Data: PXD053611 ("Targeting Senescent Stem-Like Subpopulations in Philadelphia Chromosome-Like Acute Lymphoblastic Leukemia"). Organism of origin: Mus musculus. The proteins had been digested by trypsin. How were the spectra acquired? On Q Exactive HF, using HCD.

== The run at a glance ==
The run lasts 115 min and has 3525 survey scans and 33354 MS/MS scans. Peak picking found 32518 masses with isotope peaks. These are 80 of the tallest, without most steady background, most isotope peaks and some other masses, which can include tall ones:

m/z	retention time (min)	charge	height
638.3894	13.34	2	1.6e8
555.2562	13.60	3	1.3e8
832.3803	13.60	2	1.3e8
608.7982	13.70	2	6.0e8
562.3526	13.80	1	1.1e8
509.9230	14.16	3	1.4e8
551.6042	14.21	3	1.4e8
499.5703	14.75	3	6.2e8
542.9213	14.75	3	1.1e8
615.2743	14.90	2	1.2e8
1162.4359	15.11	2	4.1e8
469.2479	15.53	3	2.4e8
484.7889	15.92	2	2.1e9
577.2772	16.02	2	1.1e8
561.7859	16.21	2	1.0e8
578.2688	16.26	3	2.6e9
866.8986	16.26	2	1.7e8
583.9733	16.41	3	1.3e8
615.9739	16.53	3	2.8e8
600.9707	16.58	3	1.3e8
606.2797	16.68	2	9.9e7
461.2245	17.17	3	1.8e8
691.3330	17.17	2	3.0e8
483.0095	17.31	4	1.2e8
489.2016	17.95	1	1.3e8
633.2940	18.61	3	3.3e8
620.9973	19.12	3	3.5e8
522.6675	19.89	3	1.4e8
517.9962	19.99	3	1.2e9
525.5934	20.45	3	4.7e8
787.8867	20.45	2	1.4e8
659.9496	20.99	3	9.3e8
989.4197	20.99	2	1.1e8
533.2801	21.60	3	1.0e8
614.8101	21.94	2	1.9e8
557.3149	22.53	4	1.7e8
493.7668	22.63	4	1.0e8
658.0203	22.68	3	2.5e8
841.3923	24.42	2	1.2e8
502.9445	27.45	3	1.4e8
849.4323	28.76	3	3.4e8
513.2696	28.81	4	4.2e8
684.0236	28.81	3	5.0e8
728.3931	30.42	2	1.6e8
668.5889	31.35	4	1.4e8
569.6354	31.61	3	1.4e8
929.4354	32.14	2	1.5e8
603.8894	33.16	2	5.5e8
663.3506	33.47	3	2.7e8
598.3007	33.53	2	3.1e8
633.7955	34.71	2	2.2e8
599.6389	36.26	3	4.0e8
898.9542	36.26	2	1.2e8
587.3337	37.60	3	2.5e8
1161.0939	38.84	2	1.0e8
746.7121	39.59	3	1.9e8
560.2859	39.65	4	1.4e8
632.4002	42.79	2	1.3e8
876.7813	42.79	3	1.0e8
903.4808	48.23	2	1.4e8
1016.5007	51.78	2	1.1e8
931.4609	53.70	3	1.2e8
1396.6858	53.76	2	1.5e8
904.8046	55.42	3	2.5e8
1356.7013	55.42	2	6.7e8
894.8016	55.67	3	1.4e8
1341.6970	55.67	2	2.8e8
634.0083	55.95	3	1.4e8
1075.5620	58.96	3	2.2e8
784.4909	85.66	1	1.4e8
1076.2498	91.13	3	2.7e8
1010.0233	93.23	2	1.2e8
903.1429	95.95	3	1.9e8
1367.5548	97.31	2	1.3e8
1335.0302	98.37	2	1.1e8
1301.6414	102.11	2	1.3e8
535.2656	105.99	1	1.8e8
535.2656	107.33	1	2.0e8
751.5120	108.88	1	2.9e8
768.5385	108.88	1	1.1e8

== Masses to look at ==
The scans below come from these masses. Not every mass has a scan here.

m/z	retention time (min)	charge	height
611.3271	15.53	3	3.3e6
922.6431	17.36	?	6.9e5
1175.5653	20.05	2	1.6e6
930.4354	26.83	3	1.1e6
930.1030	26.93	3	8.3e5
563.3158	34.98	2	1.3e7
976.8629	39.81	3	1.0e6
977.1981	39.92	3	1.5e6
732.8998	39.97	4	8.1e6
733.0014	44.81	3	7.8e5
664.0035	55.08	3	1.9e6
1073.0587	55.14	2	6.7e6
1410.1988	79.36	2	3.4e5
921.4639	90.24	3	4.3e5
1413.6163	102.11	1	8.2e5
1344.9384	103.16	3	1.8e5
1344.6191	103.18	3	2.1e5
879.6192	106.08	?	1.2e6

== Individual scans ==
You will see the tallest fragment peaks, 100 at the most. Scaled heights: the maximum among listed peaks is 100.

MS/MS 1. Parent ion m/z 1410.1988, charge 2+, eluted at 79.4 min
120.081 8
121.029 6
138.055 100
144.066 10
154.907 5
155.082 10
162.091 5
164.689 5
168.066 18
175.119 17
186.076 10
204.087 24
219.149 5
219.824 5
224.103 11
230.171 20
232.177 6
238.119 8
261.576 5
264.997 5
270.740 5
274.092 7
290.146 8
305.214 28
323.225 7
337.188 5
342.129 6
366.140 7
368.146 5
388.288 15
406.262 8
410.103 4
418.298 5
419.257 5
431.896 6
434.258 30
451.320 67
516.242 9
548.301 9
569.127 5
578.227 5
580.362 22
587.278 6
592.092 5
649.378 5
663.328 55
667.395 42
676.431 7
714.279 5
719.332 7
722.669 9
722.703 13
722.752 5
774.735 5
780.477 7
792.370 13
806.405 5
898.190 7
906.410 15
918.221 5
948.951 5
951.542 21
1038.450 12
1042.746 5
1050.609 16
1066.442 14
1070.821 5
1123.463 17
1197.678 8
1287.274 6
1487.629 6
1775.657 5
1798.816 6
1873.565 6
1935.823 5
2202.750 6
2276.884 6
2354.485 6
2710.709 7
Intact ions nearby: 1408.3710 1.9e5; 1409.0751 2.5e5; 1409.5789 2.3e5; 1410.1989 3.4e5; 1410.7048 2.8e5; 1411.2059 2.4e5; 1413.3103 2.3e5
Peak annotations:
mz,ion
451.320,y1
663.328,b3
667.395,y3
434.258,b1
305.214,intact tag
580.362,y2
951.542,y6
1123.463,b7
1050.609,y7
906.410,b5
1066.442,b6
792.370,b4
1038.450,a6
548.301,b2
406.262,a1
1197.678,y8
120.081,imm(F)
780.477,y4
649.378,y3-H2O
Candidate peptides:
  [+304.2071]-ENDENC[+57.0215]GPTTTVFVGNISEK[+304.2071] | probable, 90%

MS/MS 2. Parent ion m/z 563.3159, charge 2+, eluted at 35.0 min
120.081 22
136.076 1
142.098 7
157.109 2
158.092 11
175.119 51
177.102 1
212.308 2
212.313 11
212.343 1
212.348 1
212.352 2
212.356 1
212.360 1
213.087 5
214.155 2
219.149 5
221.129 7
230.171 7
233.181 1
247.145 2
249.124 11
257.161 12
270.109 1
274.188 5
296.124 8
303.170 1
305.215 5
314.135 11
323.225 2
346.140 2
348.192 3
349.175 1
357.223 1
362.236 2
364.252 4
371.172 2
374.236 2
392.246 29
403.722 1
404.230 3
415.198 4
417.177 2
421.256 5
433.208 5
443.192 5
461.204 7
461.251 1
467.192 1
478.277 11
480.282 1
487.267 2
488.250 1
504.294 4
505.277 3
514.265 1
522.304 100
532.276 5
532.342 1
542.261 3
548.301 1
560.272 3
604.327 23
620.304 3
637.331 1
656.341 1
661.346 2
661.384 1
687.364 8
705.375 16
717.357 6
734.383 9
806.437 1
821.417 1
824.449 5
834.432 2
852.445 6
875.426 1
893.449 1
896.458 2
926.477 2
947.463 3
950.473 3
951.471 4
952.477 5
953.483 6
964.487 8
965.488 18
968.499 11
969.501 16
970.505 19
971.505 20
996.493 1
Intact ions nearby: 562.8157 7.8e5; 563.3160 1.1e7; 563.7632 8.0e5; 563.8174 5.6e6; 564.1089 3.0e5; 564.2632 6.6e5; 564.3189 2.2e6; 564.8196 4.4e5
Peak annotations:
mz,ion
522.304,y4
175.119,y1
392.246,b1
604.327,b3
120.081,imm(F)
705.375,b4
257.161,y2-NH3
314.135,internal-PDT
249.124,internal-TF
158.092,y1-NH3
734.383,y6
687.364,b4-H2O
296.124,internal-PDT-H2O
461.204,internal-PDTF
221.129,internal-TF-CO
717.357,y6-NH3
852.445,b5
274.188,y2
824.449,a5
213.087,internal-PD
421.256,y3
305.215,intact tag
219.149,internal-FV-CO
364.252,a1
504.294,y4-H2O
560.272,internal-PDTFV
505.277,y4-NH3
404.230,y3-NH3
620.304,y5-NH3
348.192,internal-TFV
157.109,y1-H2O
834.432,b5-H2O
247.145,internal-FV
637.331,y5
Candidate peptides:
  [+304.2071]-SPDTFVR | confident, 99%

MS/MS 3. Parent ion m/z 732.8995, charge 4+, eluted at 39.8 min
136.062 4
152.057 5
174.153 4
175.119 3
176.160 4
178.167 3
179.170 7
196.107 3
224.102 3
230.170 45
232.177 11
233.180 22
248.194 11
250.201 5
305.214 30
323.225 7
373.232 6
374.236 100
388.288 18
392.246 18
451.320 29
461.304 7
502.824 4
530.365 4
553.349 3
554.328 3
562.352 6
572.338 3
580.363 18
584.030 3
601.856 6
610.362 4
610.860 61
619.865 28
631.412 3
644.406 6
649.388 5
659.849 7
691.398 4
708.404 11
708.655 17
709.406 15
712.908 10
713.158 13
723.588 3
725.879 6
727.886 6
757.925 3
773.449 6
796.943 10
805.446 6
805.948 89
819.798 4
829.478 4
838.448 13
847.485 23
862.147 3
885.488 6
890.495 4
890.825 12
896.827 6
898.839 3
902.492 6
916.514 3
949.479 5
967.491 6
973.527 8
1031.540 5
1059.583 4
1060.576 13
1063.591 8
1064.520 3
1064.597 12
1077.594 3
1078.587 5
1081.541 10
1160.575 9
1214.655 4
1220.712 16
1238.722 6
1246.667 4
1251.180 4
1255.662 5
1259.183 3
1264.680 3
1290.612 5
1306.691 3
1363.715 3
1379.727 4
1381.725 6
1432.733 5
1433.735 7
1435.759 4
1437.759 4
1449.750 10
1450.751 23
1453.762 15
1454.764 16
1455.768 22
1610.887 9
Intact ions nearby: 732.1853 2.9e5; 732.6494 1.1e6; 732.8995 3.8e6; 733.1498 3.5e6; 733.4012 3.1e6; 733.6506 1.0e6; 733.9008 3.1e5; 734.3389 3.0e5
Peak annotations:
mz,ion
805.948,y8^2+
610.860,b6-H3PO4^2+
305.214,intact tag
451.320,y1
847.485,internal-PTK[+304.2071]TD
580.363,y2
708.655,precursor-H3PO4^4+ 13C
1220.712,b6-H3PO4
709.406,y3
838.448,y4
708.404,precursor-H3PO4^4+
1081.541,y6
796.943,y8-H2O^2+
1610.887,y8
659.849,b6^2+
562.352,y2-H2O
967.491,y5
902.492,internal-PK[+304.2071]NEE
644.406,internal-PK[+304.2071]N
773.449,internal-PK[+304.2071]NE
949.479,y5-H2O
649.388,internal-K[+304.2071]TD
1031.540,internal-PK[+304.2071]NEEE
691.398,y3-H2O
819.798,y13^3+
502.824,b4-H3PO4^2+
572.338,b3-H3PO4
631.412,internal-PTK[+304.2071]
553.349,b5-H3PO4^2+
Candidate peptides:
  [+304.2071]-S[+79.9663]PTK[+304.2071]TDPK[+304.2071]NEEEEK[+304.2071] | possible, 60%
  [+304.2071]-SPT[+79.9663]K[+304.2071]TDPK[+304.2071]NEEEEK[+304.2071] | unlikely, 35%
The site of the modification is ambiguous.

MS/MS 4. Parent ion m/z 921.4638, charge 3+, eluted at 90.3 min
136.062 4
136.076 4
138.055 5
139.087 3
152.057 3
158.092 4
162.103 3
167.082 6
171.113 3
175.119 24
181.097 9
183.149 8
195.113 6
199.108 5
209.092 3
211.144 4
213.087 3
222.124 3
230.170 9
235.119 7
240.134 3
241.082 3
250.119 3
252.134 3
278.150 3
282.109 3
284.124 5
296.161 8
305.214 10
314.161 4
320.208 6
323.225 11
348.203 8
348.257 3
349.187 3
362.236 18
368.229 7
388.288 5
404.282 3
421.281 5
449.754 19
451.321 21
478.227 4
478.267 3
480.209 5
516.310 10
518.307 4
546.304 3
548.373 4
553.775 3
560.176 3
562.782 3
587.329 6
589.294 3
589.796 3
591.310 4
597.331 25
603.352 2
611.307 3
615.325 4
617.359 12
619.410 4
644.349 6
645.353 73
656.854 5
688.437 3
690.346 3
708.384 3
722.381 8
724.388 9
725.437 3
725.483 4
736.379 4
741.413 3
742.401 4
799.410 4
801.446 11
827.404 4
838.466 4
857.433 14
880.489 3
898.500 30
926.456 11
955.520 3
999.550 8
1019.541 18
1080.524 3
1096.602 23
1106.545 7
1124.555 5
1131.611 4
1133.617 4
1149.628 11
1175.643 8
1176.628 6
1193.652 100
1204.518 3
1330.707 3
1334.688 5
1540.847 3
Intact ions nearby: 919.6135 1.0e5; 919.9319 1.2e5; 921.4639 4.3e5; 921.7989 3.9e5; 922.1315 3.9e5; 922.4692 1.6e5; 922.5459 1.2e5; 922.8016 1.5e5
Peak annotations:
mz,ion
1193.652,y11
645.353,b4
898.500,y8
597.331,y11^2+
175.119,y1
1096.602,y10
449.754,y8^2+
362.236,b1
857.433,b6
617.359,a4
926.456,b7-H3PO4
801.446,y7
305.214,intact tag
516.310,b3
181.097,internal-PT-H2O
183.149,internal-PL-CO
999.550,y9
1175.643,y11-H2O
348.203,internal-PLH
296.161,y5^2+
235.119,internal-HP
195.113,internal-PP
1176.628,y11-NH3
199.108,internal-PT
421.281,internal-PPIL
1334.688,b11-H3PO4
656.854,y12-H2O^2+
1124.555,b9-H3PO4
284.124,internal-PGE
211.144,internal-PL
591.310,y5
742.401,b5
478.227,y4
158.092,y1-NH3
736.379,b12-H3PO4^2+
213.087,internal-PD
1330.707,y12
171.113,internal-PT-CO
546.304,internal-PTPLH
1204.518,b9-H2O
880.489,y8-H2O
1540.847,y14
603.352,internal-PPTPPI
Candidate peptides:
  [+304.2071]-GPGEPDS[+79.9663]PTPLHPPTPPILSTDR | probable, 85%
  [+304.2071]-GPGEPDSPT[+79.9663]PLHPPTPPILSTDR | unlikely, 15%
The site of the modification is ambiguous.

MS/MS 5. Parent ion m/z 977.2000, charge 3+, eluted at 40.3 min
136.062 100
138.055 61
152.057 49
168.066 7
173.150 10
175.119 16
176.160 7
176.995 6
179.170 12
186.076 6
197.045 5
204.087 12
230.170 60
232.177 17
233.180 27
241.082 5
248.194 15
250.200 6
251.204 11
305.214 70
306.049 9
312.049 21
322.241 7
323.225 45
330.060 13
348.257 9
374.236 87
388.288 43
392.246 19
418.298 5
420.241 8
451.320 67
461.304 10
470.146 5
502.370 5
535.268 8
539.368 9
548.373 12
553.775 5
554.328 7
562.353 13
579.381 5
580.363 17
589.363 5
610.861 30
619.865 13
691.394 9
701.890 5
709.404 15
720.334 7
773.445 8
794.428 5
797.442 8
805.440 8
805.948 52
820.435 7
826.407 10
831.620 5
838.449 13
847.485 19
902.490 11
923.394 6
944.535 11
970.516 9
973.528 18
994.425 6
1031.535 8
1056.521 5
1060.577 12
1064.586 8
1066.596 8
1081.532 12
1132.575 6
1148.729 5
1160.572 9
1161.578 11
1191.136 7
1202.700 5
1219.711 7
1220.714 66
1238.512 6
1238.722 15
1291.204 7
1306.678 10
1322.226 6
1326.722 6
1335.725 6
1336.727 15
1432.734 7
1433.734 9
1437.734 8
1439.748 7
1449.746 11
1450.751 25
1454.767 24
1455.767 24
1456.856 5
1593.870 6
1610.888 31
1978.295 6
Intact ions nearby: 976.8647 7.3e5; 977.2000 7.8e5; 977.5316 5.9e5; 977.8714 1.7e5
Peak annotations:
mz,ion
305.214,intact tag
451.320,y1
1220.714,b6-H3PO4
805.948,y8^2+
1610.888,y8
610.861,b6-H3PO4^2+
847.485,internal-PTK[+304.2071]TD
580.363,y2
709.404,y3
838.449,y4
562.353,y2-H2O
1081.532,y6
902.490,internal-PK[+304.2071]NEE
944.535,internal-PTK[+304.2071]TDP
691.394,y3-H2O
773.445,internal-PK[+304.2071]NE
797.442,y8-NH3^2+
1031.535,internal-PK[+304.2071]NEEE
805.440,internal-K[+304.2071]NEE
820.435,y4-H2O
1593.870,y8-NH3
Candidate peptides:
  [+304.2071]-S[+79.9663]PTK[+304.2071]TDPK[+304.2071]NEEEEK[+304.2071] isolated at M+1 | possible, 50%
  [+304.2071]-SPT[+79.9663]K[+304.2071]TDPK[+304.2071]NEEEEK[+304.2071] isolated at M+1 | unlikely, 30%
  [+304.2071]-SPTK[+304.2071]T[+79.9663]DPK[+304.2071]NEEEEK[+304.2071] isolated at M+1 | unlikely, 10%
The site of the modification is ambiguous.

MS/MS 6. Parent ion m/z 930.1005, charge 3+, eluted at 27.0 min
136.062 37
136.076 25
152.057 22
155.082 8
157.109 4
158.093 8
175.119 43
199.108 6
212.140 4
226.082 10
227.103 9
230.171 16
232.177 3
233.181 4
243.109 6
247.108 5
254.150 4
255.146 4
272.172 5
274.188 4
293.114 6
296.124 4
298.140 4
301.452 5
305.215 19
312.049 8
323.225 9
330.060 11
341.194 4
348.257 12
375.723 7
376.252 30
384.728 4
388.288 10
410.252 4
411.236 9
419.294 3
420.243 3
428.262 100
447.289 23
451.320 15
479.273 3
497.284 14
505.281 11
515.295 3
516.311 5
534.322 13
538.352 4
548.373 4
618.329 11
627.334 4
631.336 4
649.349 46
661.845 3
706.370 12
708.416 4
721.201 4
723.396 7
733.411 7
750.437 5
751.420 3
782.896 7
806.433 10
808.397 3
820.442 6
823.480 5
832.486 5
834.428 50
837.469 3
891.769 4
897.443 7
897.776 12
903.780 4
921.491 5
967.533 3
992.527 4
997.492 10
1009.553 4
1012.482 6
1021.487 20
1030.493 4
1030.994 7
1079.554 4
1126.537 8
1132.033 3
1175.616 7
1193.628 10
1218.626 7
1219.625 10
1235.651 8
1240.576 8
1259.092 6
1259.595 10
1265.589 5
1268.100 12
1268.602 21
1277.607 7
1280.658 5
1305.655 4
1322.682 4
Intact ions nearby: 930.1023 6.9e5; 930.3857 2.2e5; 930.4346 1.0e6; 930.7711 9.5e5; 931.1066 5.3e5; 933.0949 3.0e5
Peak annotations:
mz,ion
428.262,y4
834.428,b6
649.349,b4
175.119,y1
376.252,b1
136.076,imm(Y)
447.289,b2
1021.487,y19-H3PO4^2+
305.215,intact tag
497.284,y5-H3PO4
534.322,b3
897.776,precursor-H3PO4^3+ 13C
348.257,a1
706.370,b5
505.281,y10-H3PO4^2+
618.329,y12-H3PO4^2+
997.492,b7
806.433,a6
411.236,y4-NH3
227.103,internal-PE
158.093,y1-NH3
1235.651,y12-H3PO4
155.082,internal-PG
1126.537,b8
1240.576,b9
782.896,y15-H3PO4^2+
375.723,y7-H3PO4^2+
897.443,precursor-H3PO4^3+
293.114,internal-YE
199.108,internal-PE-CO
243.109,internal-NQ
516.311,b3-H2O
750.437,y7-H3PO4
410.252,y4-H2O
631.336,b4-H2O
298.140,internal-PEA
254.150,internal-PGV
1322.682,y13-H3PO4
1009.553,y10-H3PO4
157.109,y1-H2O
274.188,y2
341.194,internal-SPR
837.469,y8-H3PO4
419.294,a2
1132.033,b19-H3PO4^2+
661.845,y13-H3PO4^2+
Candidate peptides:
  [+304.2071]-AASDGQYENQSPEATSPRS[+79.9663]PGVR | likely, 65%
  [+304.2071]-AASDGQYENQSPEATS[+79.9663]PRSPGVR | unlikely, 30%
The site of the modification is ambiguous.

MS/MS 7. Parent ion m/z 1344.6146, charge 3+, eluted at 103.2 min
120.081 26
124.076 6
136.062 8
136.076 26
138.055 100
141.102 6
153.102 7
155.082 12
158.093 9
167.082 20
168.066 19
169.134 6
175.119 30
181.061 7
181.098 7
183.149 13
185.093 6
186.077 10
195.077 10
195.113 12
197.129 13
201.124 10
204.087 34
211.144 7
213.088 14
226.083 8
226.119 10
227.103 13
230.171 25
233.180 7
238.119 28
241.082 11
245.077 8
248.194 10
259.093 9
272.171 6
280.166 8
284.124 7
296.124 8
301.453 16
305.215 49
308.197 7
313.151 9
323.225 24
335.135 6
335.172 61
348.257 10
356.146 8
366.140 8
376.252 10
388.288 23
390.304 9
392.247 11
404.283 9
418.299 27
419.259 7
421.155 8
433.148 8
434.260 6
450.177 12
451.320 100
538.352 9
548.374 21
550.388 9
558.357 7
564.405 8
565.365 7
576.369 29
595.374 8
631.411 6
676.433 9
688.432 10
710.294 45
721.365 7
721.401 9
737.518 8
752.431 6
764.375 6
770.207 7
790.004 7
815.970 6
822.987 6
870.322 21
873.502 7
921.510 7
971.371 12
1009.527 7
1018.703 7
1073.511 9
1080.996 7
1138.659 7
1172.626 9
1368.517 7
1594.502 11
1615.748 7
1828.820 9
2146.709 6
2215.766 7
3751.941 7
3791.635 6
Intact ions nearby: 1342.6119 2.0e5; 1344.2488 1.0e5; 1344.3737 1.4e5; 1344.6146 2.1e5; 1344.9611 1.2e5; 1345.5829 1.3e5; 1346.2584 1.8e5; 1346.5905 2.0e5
Peak annotations:
mz,ion
305.215,intact tag
710.294,y5
175.119,y1
576.369,b3
418.299,b1
120.081,imm(F)
136.076,imm(Y)
870.322,y6
548.374,a3
971.371,y7
450.177,y3
390.304,a1
1172.626,b9
158.093,y1-NH3
433.148,y3-NH3
421.155,internal-C[+57.0215]PY
284.124,internal-PDA
558.357,b3-H2O
308.197,internal-LPP
873.502,b6
1080.996,y19-H3PO4^2+
Candidate peptides:
  [+304.2071]-LGTPEANGQEENDLPPGT[+79.9663]PDAFAQLLTC[+57.0215]PYC[+57.0215]DR isolated at M+1 | probable, 85%
  another sequence or form | unlikely, 15%

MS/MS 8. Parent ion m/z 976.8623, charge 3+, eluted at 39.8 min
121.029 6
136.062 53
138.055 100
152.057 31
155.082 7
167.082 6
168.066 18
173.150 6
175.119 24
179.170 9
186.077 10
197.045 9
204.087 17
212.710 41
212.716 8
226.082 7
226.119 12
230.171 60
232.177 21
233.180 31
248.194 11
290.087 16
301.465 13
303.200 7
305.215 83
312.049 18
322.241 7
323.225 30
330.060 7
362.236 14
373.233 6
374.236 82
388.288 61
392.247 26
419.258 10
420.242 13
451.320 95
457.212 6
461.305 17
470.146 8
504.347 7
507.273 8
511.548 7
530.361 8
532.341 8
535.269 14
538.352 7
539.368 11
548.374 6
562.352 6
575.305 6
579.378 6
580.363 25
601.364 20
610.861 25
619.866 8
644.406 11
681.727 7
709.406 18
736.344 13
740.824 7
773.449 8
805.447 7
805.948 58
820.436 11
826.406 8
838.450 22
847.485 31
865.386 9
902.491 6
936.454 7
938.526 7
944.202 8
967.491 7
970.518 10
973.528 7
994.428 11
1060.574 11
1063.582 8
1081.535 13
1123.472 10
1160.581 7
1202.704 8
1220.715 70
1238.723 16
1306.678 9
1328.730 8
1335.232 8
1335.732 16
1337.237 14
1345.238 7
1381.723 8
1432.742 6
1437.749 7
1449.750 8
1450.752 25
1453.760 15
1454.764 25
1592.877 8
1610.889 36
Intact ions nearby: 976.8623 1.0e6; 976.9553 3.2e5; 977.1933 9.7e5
Peak annotations:
mz,ion
451.320,y1
305.215,intact tag
1220.715,b6-H3PO4
805.948,y8^2+
1610.889,y8
847.485,internal-PTK[+304.2071]TD
610.861,b6-H3PO4^2+
580.363,y2
838.450,y4
709.406,y3
1081.535,y6
820.436,y4-H2O
644.406,internal-PK[+304.2071]N
944.202,precursor-H3PO4^3+
773.449,internal-PK[+304.2071]NE
1592.877,y8-H2O
967.491,y5
562.352,y2-H2O
902.491,internal-PK[+304.2071]NEE
Candidate peptides:
  [+304.2071]-S[+79.9663]PTK[+304.2071]TDPK[+304.2071]NEEEEK[+304.2071] | possible, 60%
  [+304.2071]-SPT[+79.9663]K[+304.2071]TDPK[+304.2071]NEEEEK[+304.2071] | unlikely, 25%
  [+304.2071]-SPTK[+304.2071]T[+79.9663]DPK[+304.2071]NEEEEK[+304.2071] | unlikely, 10%
The site of the modification is ambiguous.

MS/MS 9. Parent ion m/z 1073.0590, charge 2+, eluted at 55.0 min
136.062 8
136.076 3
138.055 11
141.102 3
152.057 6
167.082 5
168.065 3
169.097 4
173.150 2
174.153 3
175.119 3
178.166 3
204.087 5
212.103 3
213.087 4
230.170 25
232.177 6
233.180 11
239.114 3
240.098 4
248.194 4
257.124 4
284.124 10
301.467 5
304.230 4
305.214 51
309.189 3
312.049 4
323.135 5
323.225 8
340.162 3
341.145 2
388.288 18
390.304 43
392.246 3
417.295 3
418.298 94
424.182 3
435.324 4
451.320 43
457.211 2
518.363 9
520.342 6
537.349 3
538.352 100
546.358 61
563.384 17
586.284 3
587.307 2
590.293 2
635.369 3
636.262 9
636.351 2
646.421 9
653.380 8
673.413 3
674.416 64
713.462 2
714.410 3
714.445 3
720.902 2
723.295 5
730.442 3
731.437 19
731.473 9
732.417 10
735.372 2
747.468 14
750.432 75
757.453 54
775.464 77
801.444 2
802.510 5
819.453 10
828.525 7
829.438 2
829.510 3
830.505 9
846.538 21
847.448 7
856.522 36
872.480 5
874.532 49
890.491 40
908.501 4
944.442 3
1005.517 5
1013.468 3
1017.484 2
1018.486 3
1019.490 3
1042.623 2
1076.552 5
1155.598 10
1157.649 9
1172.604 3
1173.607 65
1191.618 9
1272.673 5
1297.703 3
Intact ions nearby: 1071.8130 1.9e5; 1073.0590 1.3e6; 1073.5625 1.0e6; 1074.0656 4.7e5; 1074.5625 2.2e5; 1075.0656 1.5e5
Peak annotations:
mz,ion
538.352,y2
418.298,b1
775.464,b4
750.432,y4
1173.607,y9-H3PO4
674.416,b3
546.358,b2
757.453,b4-H2O
305.214,intact tag
874.532,b5
451.320,y1
390.304,a1
890.491,y6-H3PO4
856.522,b5-H2O
846.538,a5
747.468,a4
284.124,internal-PAD
732.417,y4-H2O
819.453,y5-H3PO4
518.363,a2
1157.649,b8
646.421,a3
653.380,y3
520.342,y2-H2O
1272.673,y10-H3PO4
1005.517,y7-H3PO4
1076.552,y8-H3PO4
213.087,internal-PD
257.124,internal-QQ
169.097,internal-PA
141.102,internal-PA-CO
1297.703,b10-H3PO4
635.369,y3-H2O
1042.623,b7
587.307,y9-H3PO4^2+
636.351,y3-NH3
Candidate peptides:
  [+304.2071]-LQQTVPADAS[+79.9663]PDSK[+304.2071] | confident, 99%

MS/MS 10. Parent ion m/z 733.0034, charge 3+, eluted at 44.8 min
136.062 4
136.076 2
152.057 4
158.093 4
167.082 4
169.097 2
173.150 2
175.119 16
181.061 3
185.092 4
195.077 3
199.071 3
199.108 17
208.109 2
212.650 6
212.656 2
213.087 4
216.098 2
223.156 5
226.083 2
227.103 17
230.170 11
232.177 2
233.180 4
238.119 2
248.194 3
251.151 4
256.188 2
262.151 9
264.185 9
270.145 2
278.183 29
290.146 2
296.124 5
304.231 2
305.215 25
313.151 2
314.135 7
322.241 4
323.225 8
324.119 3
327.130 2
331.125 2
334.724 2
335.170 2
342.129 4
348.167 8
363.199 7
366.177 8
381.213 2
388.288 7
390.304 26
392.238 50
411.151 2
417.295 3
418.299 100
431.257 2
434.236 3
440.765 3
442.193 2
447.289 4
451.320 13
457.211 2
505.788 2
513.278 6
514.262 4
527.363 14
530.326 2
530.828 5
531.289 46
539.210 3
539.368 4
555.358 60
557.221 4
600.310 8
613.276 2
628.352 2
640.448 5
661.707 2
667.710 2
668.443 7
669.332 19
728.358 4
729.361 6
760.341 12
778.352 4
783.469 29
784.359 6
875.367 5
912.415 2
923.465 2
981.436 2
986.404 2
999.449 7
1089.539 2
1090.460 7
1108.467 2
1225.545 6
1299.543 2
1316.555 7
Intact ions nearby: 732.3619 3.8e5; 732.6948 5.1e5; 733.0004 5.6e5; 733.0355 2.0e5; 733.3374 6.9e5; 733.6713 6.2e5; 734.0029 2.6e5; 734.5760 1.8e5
Peak annotations:
mz,ion
418.299,b1
555.358,b2
392.238,b4^2+
531.289,y5
783.469,b4
278.183,b2^2+
390.304,a1
305.215,intact tag
227.103,internal-PE
199.108,internal-PE-CO
175.119,y1
527.363,a2
760.341,y7-H3PO4
262.151,y2
600.310,y6-H3PO4
366.177,internal-HID
314.135,internal-PES
1316.555,y12-H3PO4
668.443,b3
1090.460,y10-H3PO4
363.199,y3
513.278,y5-H2O
640.448,a3
296.124,internal-PES-H2O
875.367,y8-H3PO4
223.156,internal-HI-CO
213.087,internal-DP
342.129,internal-DPE
185.092,internal-DP-CO
557.221,internal-PESQD
251.151,internal-HI
158.093,y1-NH3
514.262,y5-NH3
434.236,y4
440.765,b5^2+
324.119,internal-DPE-H2O
216.098,internal-SQ
270.145,internal-PAT
331.125,internal-SQD
334.724,b3^2+
442.193,internal-PESQ
169.097,internal-PA
Candidate peptides:
  [+304.2071]-IHIDPESQDC[+57.0215]S[+79.9663]PATSR | confident, 99%

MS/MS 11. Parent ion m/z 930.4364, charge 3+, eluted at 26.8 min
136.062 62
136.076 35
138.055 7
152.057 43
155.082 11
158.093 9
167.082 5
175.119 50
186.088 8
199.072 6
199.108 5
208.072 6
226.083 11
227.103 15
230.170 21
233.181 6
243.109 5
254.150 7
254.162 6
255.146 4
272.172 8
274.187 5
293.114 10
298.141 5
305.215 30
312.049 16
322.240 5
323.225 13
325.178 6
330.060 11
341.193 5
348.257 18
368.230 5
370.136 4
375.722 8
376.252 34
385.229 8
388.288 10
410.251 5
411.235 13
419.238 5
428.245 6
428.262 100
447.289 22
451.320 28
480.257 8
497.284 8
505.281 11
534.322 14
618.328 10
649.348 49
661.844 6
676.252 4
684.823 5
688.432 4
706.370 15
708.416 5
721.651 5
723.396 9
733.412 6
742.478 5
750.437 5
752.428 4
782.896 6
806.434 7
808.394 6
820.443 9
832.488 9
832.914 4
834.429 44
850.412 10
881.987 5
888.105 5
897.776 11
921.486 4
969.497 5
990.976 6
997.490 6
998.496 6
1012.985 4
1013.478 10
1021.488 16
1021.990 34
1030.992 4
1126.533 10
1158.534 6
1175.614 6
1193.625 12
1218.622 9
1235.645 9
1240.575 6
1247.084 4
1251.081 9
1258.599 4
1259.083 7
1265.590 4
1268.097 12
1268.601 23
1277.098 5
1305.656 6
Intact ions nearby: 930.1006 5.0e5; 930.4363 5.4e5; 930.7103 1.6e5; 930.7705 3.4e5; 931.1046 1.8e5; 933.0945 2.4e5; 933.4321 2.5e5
Peak annotations:
mz,ion
428.262,y4
175.119,y1
649.348,b4
834.429,b6
136.076,imm(Y)
376.252,b1
1021.990,y19-H3PO4^2+ 13C
305.215,intact tag
447.289,b2
348.257,a1
1021.488,y19-H3PO4^2+
227.103,internal-PE
706.370,b5
534.322,b3
411.235,y4-NH3
505.281,y10-H3PO4^2+
155.082,internal-PG
1126.533,b8
293.114,internal-YE
618.328,y12-H3PO4^2+
158.093,y1-NH3
1235.645,y12-H3PO4
497.284,y5-H3PO4
375.722,y7-H3PO4^2+
186.088,internal-GQ
806.434,a6
254.150,internal-PGV
254.162,internal-PR
1240.575,b9
998.496,b7 13C
997.490,b7
782.896,y15-H3PO4^2+
661.844,y13-H3PO4^2+
274.187,y2
243.109,internal-NQ
410.251,y4-H2O
969.497,a7
750.437,y7-H3PO4
419.238,y8-H3PO4^2+
199.108,internal-PE-CO
341.193,internal-SPR
298.141,internal-PEA
1258.599,b22-H3PO4^2+
Candidate peptides:
  [+304.2071]-AASDGQYENQSPEATSPRS[+79.9663]PGVR isolated at M+1 | confident, 98%

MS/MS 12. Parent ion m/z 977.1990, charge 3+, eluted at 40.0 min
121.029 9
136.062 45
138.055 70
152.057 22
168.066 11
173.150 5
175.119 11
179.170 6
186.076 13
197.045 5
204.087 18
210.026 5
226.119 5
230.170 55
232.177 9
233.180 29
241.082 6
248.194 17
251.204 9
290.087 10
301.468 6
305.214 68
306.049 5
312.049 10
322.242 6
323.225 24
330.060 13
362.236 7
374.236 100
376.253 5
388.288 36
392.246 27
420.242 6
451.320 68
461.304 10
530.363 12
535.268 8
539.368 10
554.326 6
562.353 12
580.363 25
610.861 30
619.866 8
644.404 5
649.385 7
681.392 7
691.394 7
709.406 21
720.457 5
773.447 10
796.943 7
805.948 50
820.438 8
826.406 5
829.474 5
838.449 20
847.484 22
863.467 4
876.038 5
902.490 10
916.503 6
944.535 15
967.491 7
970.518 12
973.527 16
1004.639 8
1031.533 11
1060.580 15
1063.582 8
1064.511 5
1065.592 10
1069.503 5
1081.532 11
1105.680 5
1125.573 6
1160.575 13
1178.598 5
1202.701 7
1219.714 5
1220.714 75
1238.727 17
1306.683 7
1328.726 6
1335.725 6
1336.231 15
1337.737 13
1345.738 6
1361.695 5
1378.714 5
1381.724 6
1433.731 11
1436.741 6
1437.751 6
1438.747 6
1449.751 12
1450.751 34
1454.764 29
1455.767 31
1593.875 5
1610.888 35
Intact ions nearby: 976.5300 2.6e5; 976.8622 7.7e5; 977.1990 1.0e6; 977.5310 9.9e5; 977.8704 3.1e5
Peak annotations:
mz,ion
1220.714,b6-H3PO4
305.214,intact tag
451.320,y1
805.948,y8^2+
1610.888,y8
610.861,b6-H3PO4^2+
580.363,y2
847.484,internal-PTK[+304.2071]TD
709.406,y3
838.449,y4
944.535,internal-PTK[+304.2071]TDP
562.353,y2-H2O
1081.532,y6
1031.533,internal-PK[+304.2071]NEEE
902.490,internal-PK[+304.2071]NEE
773.447,internal-PK[+304.2071]NE
1004.639,b4-H3PO4
820.438,y4-H2O
649.385,internal-K[+304.2071]TD
796.943,y8-H2O^2+
691.394,y3-H2O
967.491,y5
644.404,internal-PK[+304.2071]N
1593.875,y8-NH3
1105.680,b5-H3PO4
1064.511,y6-NH3
863.467,y9^2+
Candidate peptides:
  [+304.2071]-S[+79.9663]PTK[+304.2071]TDPK[+304.2071]NEEEEK[+304.2071] isolated at M+1 | possible, 55%
  [+304.2071]-SPT[+79.9663]K[+304.2071]TDPK[+304.2071]NEEEEK[+304.2071] isolated at M+1 | unlikely, 25%
  [+304.2071]-SPTK[+304.2071]T[+79.9663]DPK[+304.2071]NEEEEK[+304.2071] isolated at M+1 | unlikely, 15%
The site of the modification is ambiguous.

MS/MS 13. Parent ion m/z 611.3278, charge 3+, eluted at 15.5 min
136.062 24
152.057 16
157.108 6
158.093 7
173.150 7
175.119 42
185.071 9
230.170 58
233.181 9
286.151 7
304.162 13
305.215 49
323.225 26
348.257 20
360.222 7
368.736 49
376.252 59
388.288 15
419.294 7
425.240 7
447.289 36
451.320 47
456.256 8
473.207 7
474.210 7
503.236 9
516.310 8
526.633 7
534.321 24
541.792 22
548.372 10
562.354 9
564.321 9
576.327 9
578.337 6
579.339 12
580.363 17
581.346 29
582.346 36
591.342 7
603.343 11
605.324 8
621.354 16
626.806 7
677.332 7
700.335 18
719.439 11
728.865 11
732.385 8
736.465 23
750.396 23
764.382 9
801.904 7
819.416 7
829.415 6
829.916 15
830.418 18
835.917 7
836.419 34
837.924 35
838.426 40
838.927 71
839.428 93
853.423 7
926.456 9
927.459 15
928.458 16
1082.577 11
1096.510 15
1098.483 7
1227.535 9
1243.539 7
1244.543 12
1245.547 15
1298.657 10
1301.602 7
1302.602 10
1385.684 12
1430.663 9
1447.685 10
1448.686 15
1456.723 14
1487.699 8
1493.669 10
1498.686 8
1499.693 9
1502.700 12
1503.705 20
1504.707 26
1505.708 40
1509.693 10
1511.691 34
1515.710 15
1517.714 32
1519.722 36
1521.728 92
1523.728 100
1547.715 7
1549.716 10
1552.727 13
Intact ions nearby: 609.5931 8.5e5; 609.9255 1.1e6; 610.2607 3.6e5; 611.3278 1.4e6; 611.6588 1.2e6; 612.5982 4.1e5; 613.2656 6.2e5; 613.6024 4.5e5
Peak annotations:
mz,ion
376.252,b1
305.215,intact tag
368.736,y3^2+
451.320,y1
447.289,b2
534.321,b3
750.396,b5
736.465,y3
541.792,y7^2+
348.257,a1
580.363,y2
621.354,b4
1096.510,b9
1456.723,y11
1385.684,y10
728.865,y11^2+
603.343,b4-H2O
1082.577,y7
719.439,y3-NH3
1298.657,y9
562.354,y2-H2O
516.310,b3-H2O
732.385,b5-H2O
605.324,precursor-H2O^3+
626.806,b10^2+
360.222,y3-NH3^2+
419.294,a2
819.416,b6-H2O
Candidate peptides:
  [+304.2071]-AASSESSGDREK[+304.2071] | confident, 99%

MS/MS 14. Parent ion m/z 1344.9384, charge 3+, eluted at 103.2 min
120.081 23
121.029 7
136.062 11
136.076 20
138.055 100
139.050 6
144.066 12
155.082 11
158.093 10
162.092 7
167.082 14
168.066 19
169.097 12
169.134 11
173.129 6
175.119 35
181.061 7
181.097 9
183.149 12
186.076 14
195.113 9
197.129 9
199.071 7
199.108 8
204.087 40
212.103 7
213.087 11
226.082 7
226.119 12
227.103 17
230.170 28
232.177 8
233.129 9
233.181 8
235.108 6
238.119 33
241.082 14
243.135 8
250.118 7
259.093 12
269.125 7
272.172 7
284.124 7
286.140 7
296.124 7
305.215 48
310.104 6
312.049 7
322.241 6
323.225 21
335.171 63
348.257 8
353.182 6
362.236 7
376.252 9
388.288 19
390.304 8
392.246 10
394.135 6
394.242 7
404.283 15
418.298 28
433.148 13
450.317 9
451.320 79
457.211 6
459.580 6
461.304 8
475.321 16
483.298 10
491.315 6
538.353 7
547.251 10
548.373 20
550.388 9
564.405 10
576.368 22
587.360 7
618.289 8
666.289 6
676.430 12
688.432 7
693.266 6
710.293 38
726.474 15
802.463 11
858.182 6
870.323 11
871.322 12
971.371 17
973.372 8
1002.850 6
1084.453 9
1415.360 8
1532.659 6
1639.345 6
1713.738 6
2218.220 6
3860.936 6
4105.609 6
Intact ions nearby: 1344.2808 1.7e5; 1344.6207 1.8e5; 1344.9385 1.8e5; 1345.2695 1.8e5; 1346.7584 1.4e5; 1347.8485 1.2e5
Peak annotations:
mz,ion
305.215,intact tag
710.293,y5
175.119,y1
418.298,b1
120.081,imm(F)
576.368,b3
136.076,imm(Y)
548.373,a3
971.371,y7
475.321,b2
433.148,y3-NH3
871.322,y6 13C
802.463,b5
870.323,y6
158.093,y1-NH3
1084.453,y8
390.304,a1
284.124,internal-PDA
693.266,y5-NH3
Candidate peptides:
  [+304.2071]-LGTPEAN[+0.9840]GQEENDLPPGT[+79.9663]PDAFAQLLTC[+57.0215]PYC[+57.0215]DR isolated at M+1 | possible, 60%
  [+304.2071]-LGTPEANGQEEN[+0.9840]DLPPGT[+79.9663]PDAFAQLLTC[+57.0215]PYC[+57.0215]DR isolated at M+1 | unlikely, 20%
  [+304.2071]-LGTPEANGQEENDLPPGT[+79.9663]PDAFAQ[+0.9840]LLTC[+57.0215]PYC[+57.0215]DR isolated at M+1 | unlikely, 5%
  another sequence or form | unlikely, 15%

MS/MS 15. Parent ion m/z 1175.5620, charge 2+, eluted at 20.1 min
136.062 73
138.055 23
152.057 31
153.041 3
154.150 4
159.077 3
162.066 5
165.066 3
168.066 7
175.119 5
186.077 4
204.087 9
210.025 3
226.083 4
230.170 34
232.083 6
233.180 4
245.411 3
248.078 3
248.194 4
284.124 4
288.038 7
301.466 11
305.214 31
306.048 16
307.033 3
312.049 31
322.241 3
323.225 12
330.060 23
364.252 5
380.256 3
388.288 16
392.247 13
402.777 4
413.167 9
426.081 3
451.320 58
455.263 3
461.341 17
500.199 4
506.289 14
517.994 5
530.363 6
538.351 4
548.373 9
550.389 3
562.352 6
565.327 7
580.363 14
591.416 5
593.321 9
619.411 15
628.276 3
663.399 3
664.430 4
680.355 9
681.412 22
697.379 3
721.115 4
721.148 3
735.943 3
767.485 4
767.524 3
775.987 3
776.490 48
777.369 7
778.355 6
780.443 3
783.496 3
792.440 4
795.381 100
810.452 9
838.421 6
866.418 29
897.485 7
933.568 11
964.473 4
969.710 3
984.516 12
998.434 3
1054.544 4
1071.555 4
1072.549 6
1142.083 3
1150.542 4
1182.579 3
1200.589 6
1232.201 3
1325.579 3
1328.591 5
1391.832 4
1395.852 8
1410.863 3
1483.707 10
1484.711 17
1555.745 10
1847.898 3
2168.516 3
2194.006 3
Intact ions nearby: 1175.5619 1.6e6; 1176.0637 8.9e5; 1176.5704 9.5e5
Peak annotations:
mz,ion
795.381,b5
451.320,y1
305.214,intact tag
866.418,b6
681.412,y3
1484.711,y11 13C
580.363,y2
506.289,b2
392.247,b1
984.516,y6
1483.707,y11
413.167,internal-PGEE
593.321,b3
680.355,b4
810.452,y4
777.369,b5-H2O
565.327,a3
897.485,y5
1200.589,y8
1072.549,y7 13C
778.355,b5-NH3
562.352,y2-H2O
838.421,a6
364.252,a1
1071.555,y7
792.440,y4-H2O
284.124,internal-DAP
500.199,internal-PGEES
1182.579,y8-H2O
663.399,y3-H2O
Candidate peptides:
  [+304.2071]-SNSSDAPGEESSSETEK[+304.2071] isolated at M+1 | confident, 99%

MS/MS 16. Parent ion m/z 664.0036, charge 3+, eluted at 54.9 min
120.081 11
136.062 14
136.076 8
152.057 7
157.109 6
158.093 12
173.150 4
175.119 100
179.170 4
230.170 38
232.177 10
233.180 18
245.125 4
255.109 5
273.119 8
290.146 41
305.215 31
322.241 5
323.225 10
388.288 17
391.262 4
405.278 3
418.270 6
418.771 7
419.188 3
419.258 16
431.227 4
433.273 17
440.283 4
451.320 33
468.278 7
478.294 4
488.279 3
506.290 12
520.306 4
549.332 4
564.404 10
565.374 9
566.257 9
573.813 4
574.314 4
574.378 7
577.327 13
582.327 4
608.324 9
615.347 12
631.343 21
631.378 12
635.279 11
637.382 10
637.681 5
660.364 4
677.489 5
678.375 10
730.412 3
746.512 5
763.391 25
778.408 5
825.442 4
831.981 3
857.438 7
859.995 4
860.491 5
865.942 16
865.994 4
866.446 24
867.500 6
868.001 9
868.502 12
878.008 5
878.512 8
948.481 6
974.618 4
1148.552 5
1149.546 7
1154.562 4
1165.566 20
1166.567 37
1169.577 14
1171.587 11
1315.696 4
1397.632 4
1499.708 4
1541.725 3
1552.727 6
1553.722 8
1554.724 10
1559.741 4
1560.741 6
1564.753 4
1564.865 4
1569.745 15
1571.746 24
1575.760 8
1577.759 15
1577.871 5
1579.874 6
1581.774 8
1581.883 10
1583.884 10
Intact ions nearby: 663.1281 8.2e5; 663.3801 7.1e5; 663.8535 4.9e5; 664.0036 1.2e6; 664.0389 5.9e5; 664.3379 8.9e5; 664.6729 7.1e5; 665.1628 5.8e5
Peak annotations:
mz,ion
175.119,y1
290.146,y2
305.215,intact tag
1571.746,y10
631.343,precursor-H3PO4^3+
1165.566,y6
419.258,b1
577.327,b3
158.093,y1-NH3
506.290,b2
120.081,imm(F)
635.279,y5-H3PO4
678.375,b4
1554.724,y10-NH3
566.257,y4
1553.722,y10-H2O
273.119,y2-NH3
157.109,y1-H2O
549.332,a3
660.364,b4-H2O
1315.696,y8-H3PO4
478.294,a2
825.442,b5
391.262,a1
419.188,y3
488.279,b2-H2O
Candidate peptides:
  [+304.2071]-NSATFK[+304.2071]S[+79.9663]FEDR | confident, 99%

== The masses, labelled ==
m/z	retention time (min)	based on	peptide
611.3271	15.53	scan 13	[+304.2071]-AASSESSGDREK[+304.2071]
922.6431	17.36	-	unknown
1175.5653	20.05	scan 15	[+304.2071]-SNSSDAPGEESSSETEK[+304.2071] isolated at M+1
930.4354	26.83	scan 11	[+304.2071]-AASDGQYENQSPEATSPRS[+79.9663]PGVR isolated at M+1
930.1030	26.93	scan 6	[+304.2071]-AASDGQYENQSPEATSPRS[+79.9663]PGVR (site uncertain)
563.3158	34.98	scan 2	[+304.2071]-SPDTFVR
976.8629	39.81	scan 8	[+304.2071]-S[+79.9663]PTK[+304.2071]TDPK[+304.2071]NEEEEK[+304.2071] (site uncertain)
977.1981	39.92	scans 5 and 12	[+304.2071]-S[+79.9663]PTK[+304.2071]TDPK[+304.2071]NEEEEK[+304.2071] isolated at M+1 (site uncertain)
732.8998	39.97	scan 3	[+304.2071]-S[+79.9663]PTK[+304.2071]TDPK[+304.2071]NEEEEK[+304.2071] (site uncertain)
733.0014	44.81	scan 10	[+304.2071]-IHIDPESQDC[+57.0215]S[+79.9663]PATSR
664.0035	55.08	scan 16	[+304.2071]-NSATFK[+304.2071]S[+79.9663]FEDR
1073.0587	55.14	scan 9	[+304.2071]-LQQTVPADAS[+79.9663]PDSK[+304.2071]
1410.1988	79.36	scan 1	[+304.2071]-ENDENC[+57.0215]GPTTTVFVGNISEK[+304.2071]
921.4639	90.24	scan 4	[+304.2071]-GPGEPDS[+79.9663]PTPLHPPTPPILSTDR (site uncertain)
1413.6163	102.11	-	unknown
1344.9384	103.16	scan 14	[+304.2071]-LGTPEAN[+0.9840]GQEENDLPPGT[+79.9663]PDAFAQLLTC[+57.0215]PYC[+57.0215]DR isolated at M+1 (uncertain)
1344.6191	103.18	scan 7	[+304.2071]-LGTPEANGQEENDLPPGT[+79.9663]PDAFAQLLTC[+57.0215]PYC[+57.0215]DR isolated at M+1
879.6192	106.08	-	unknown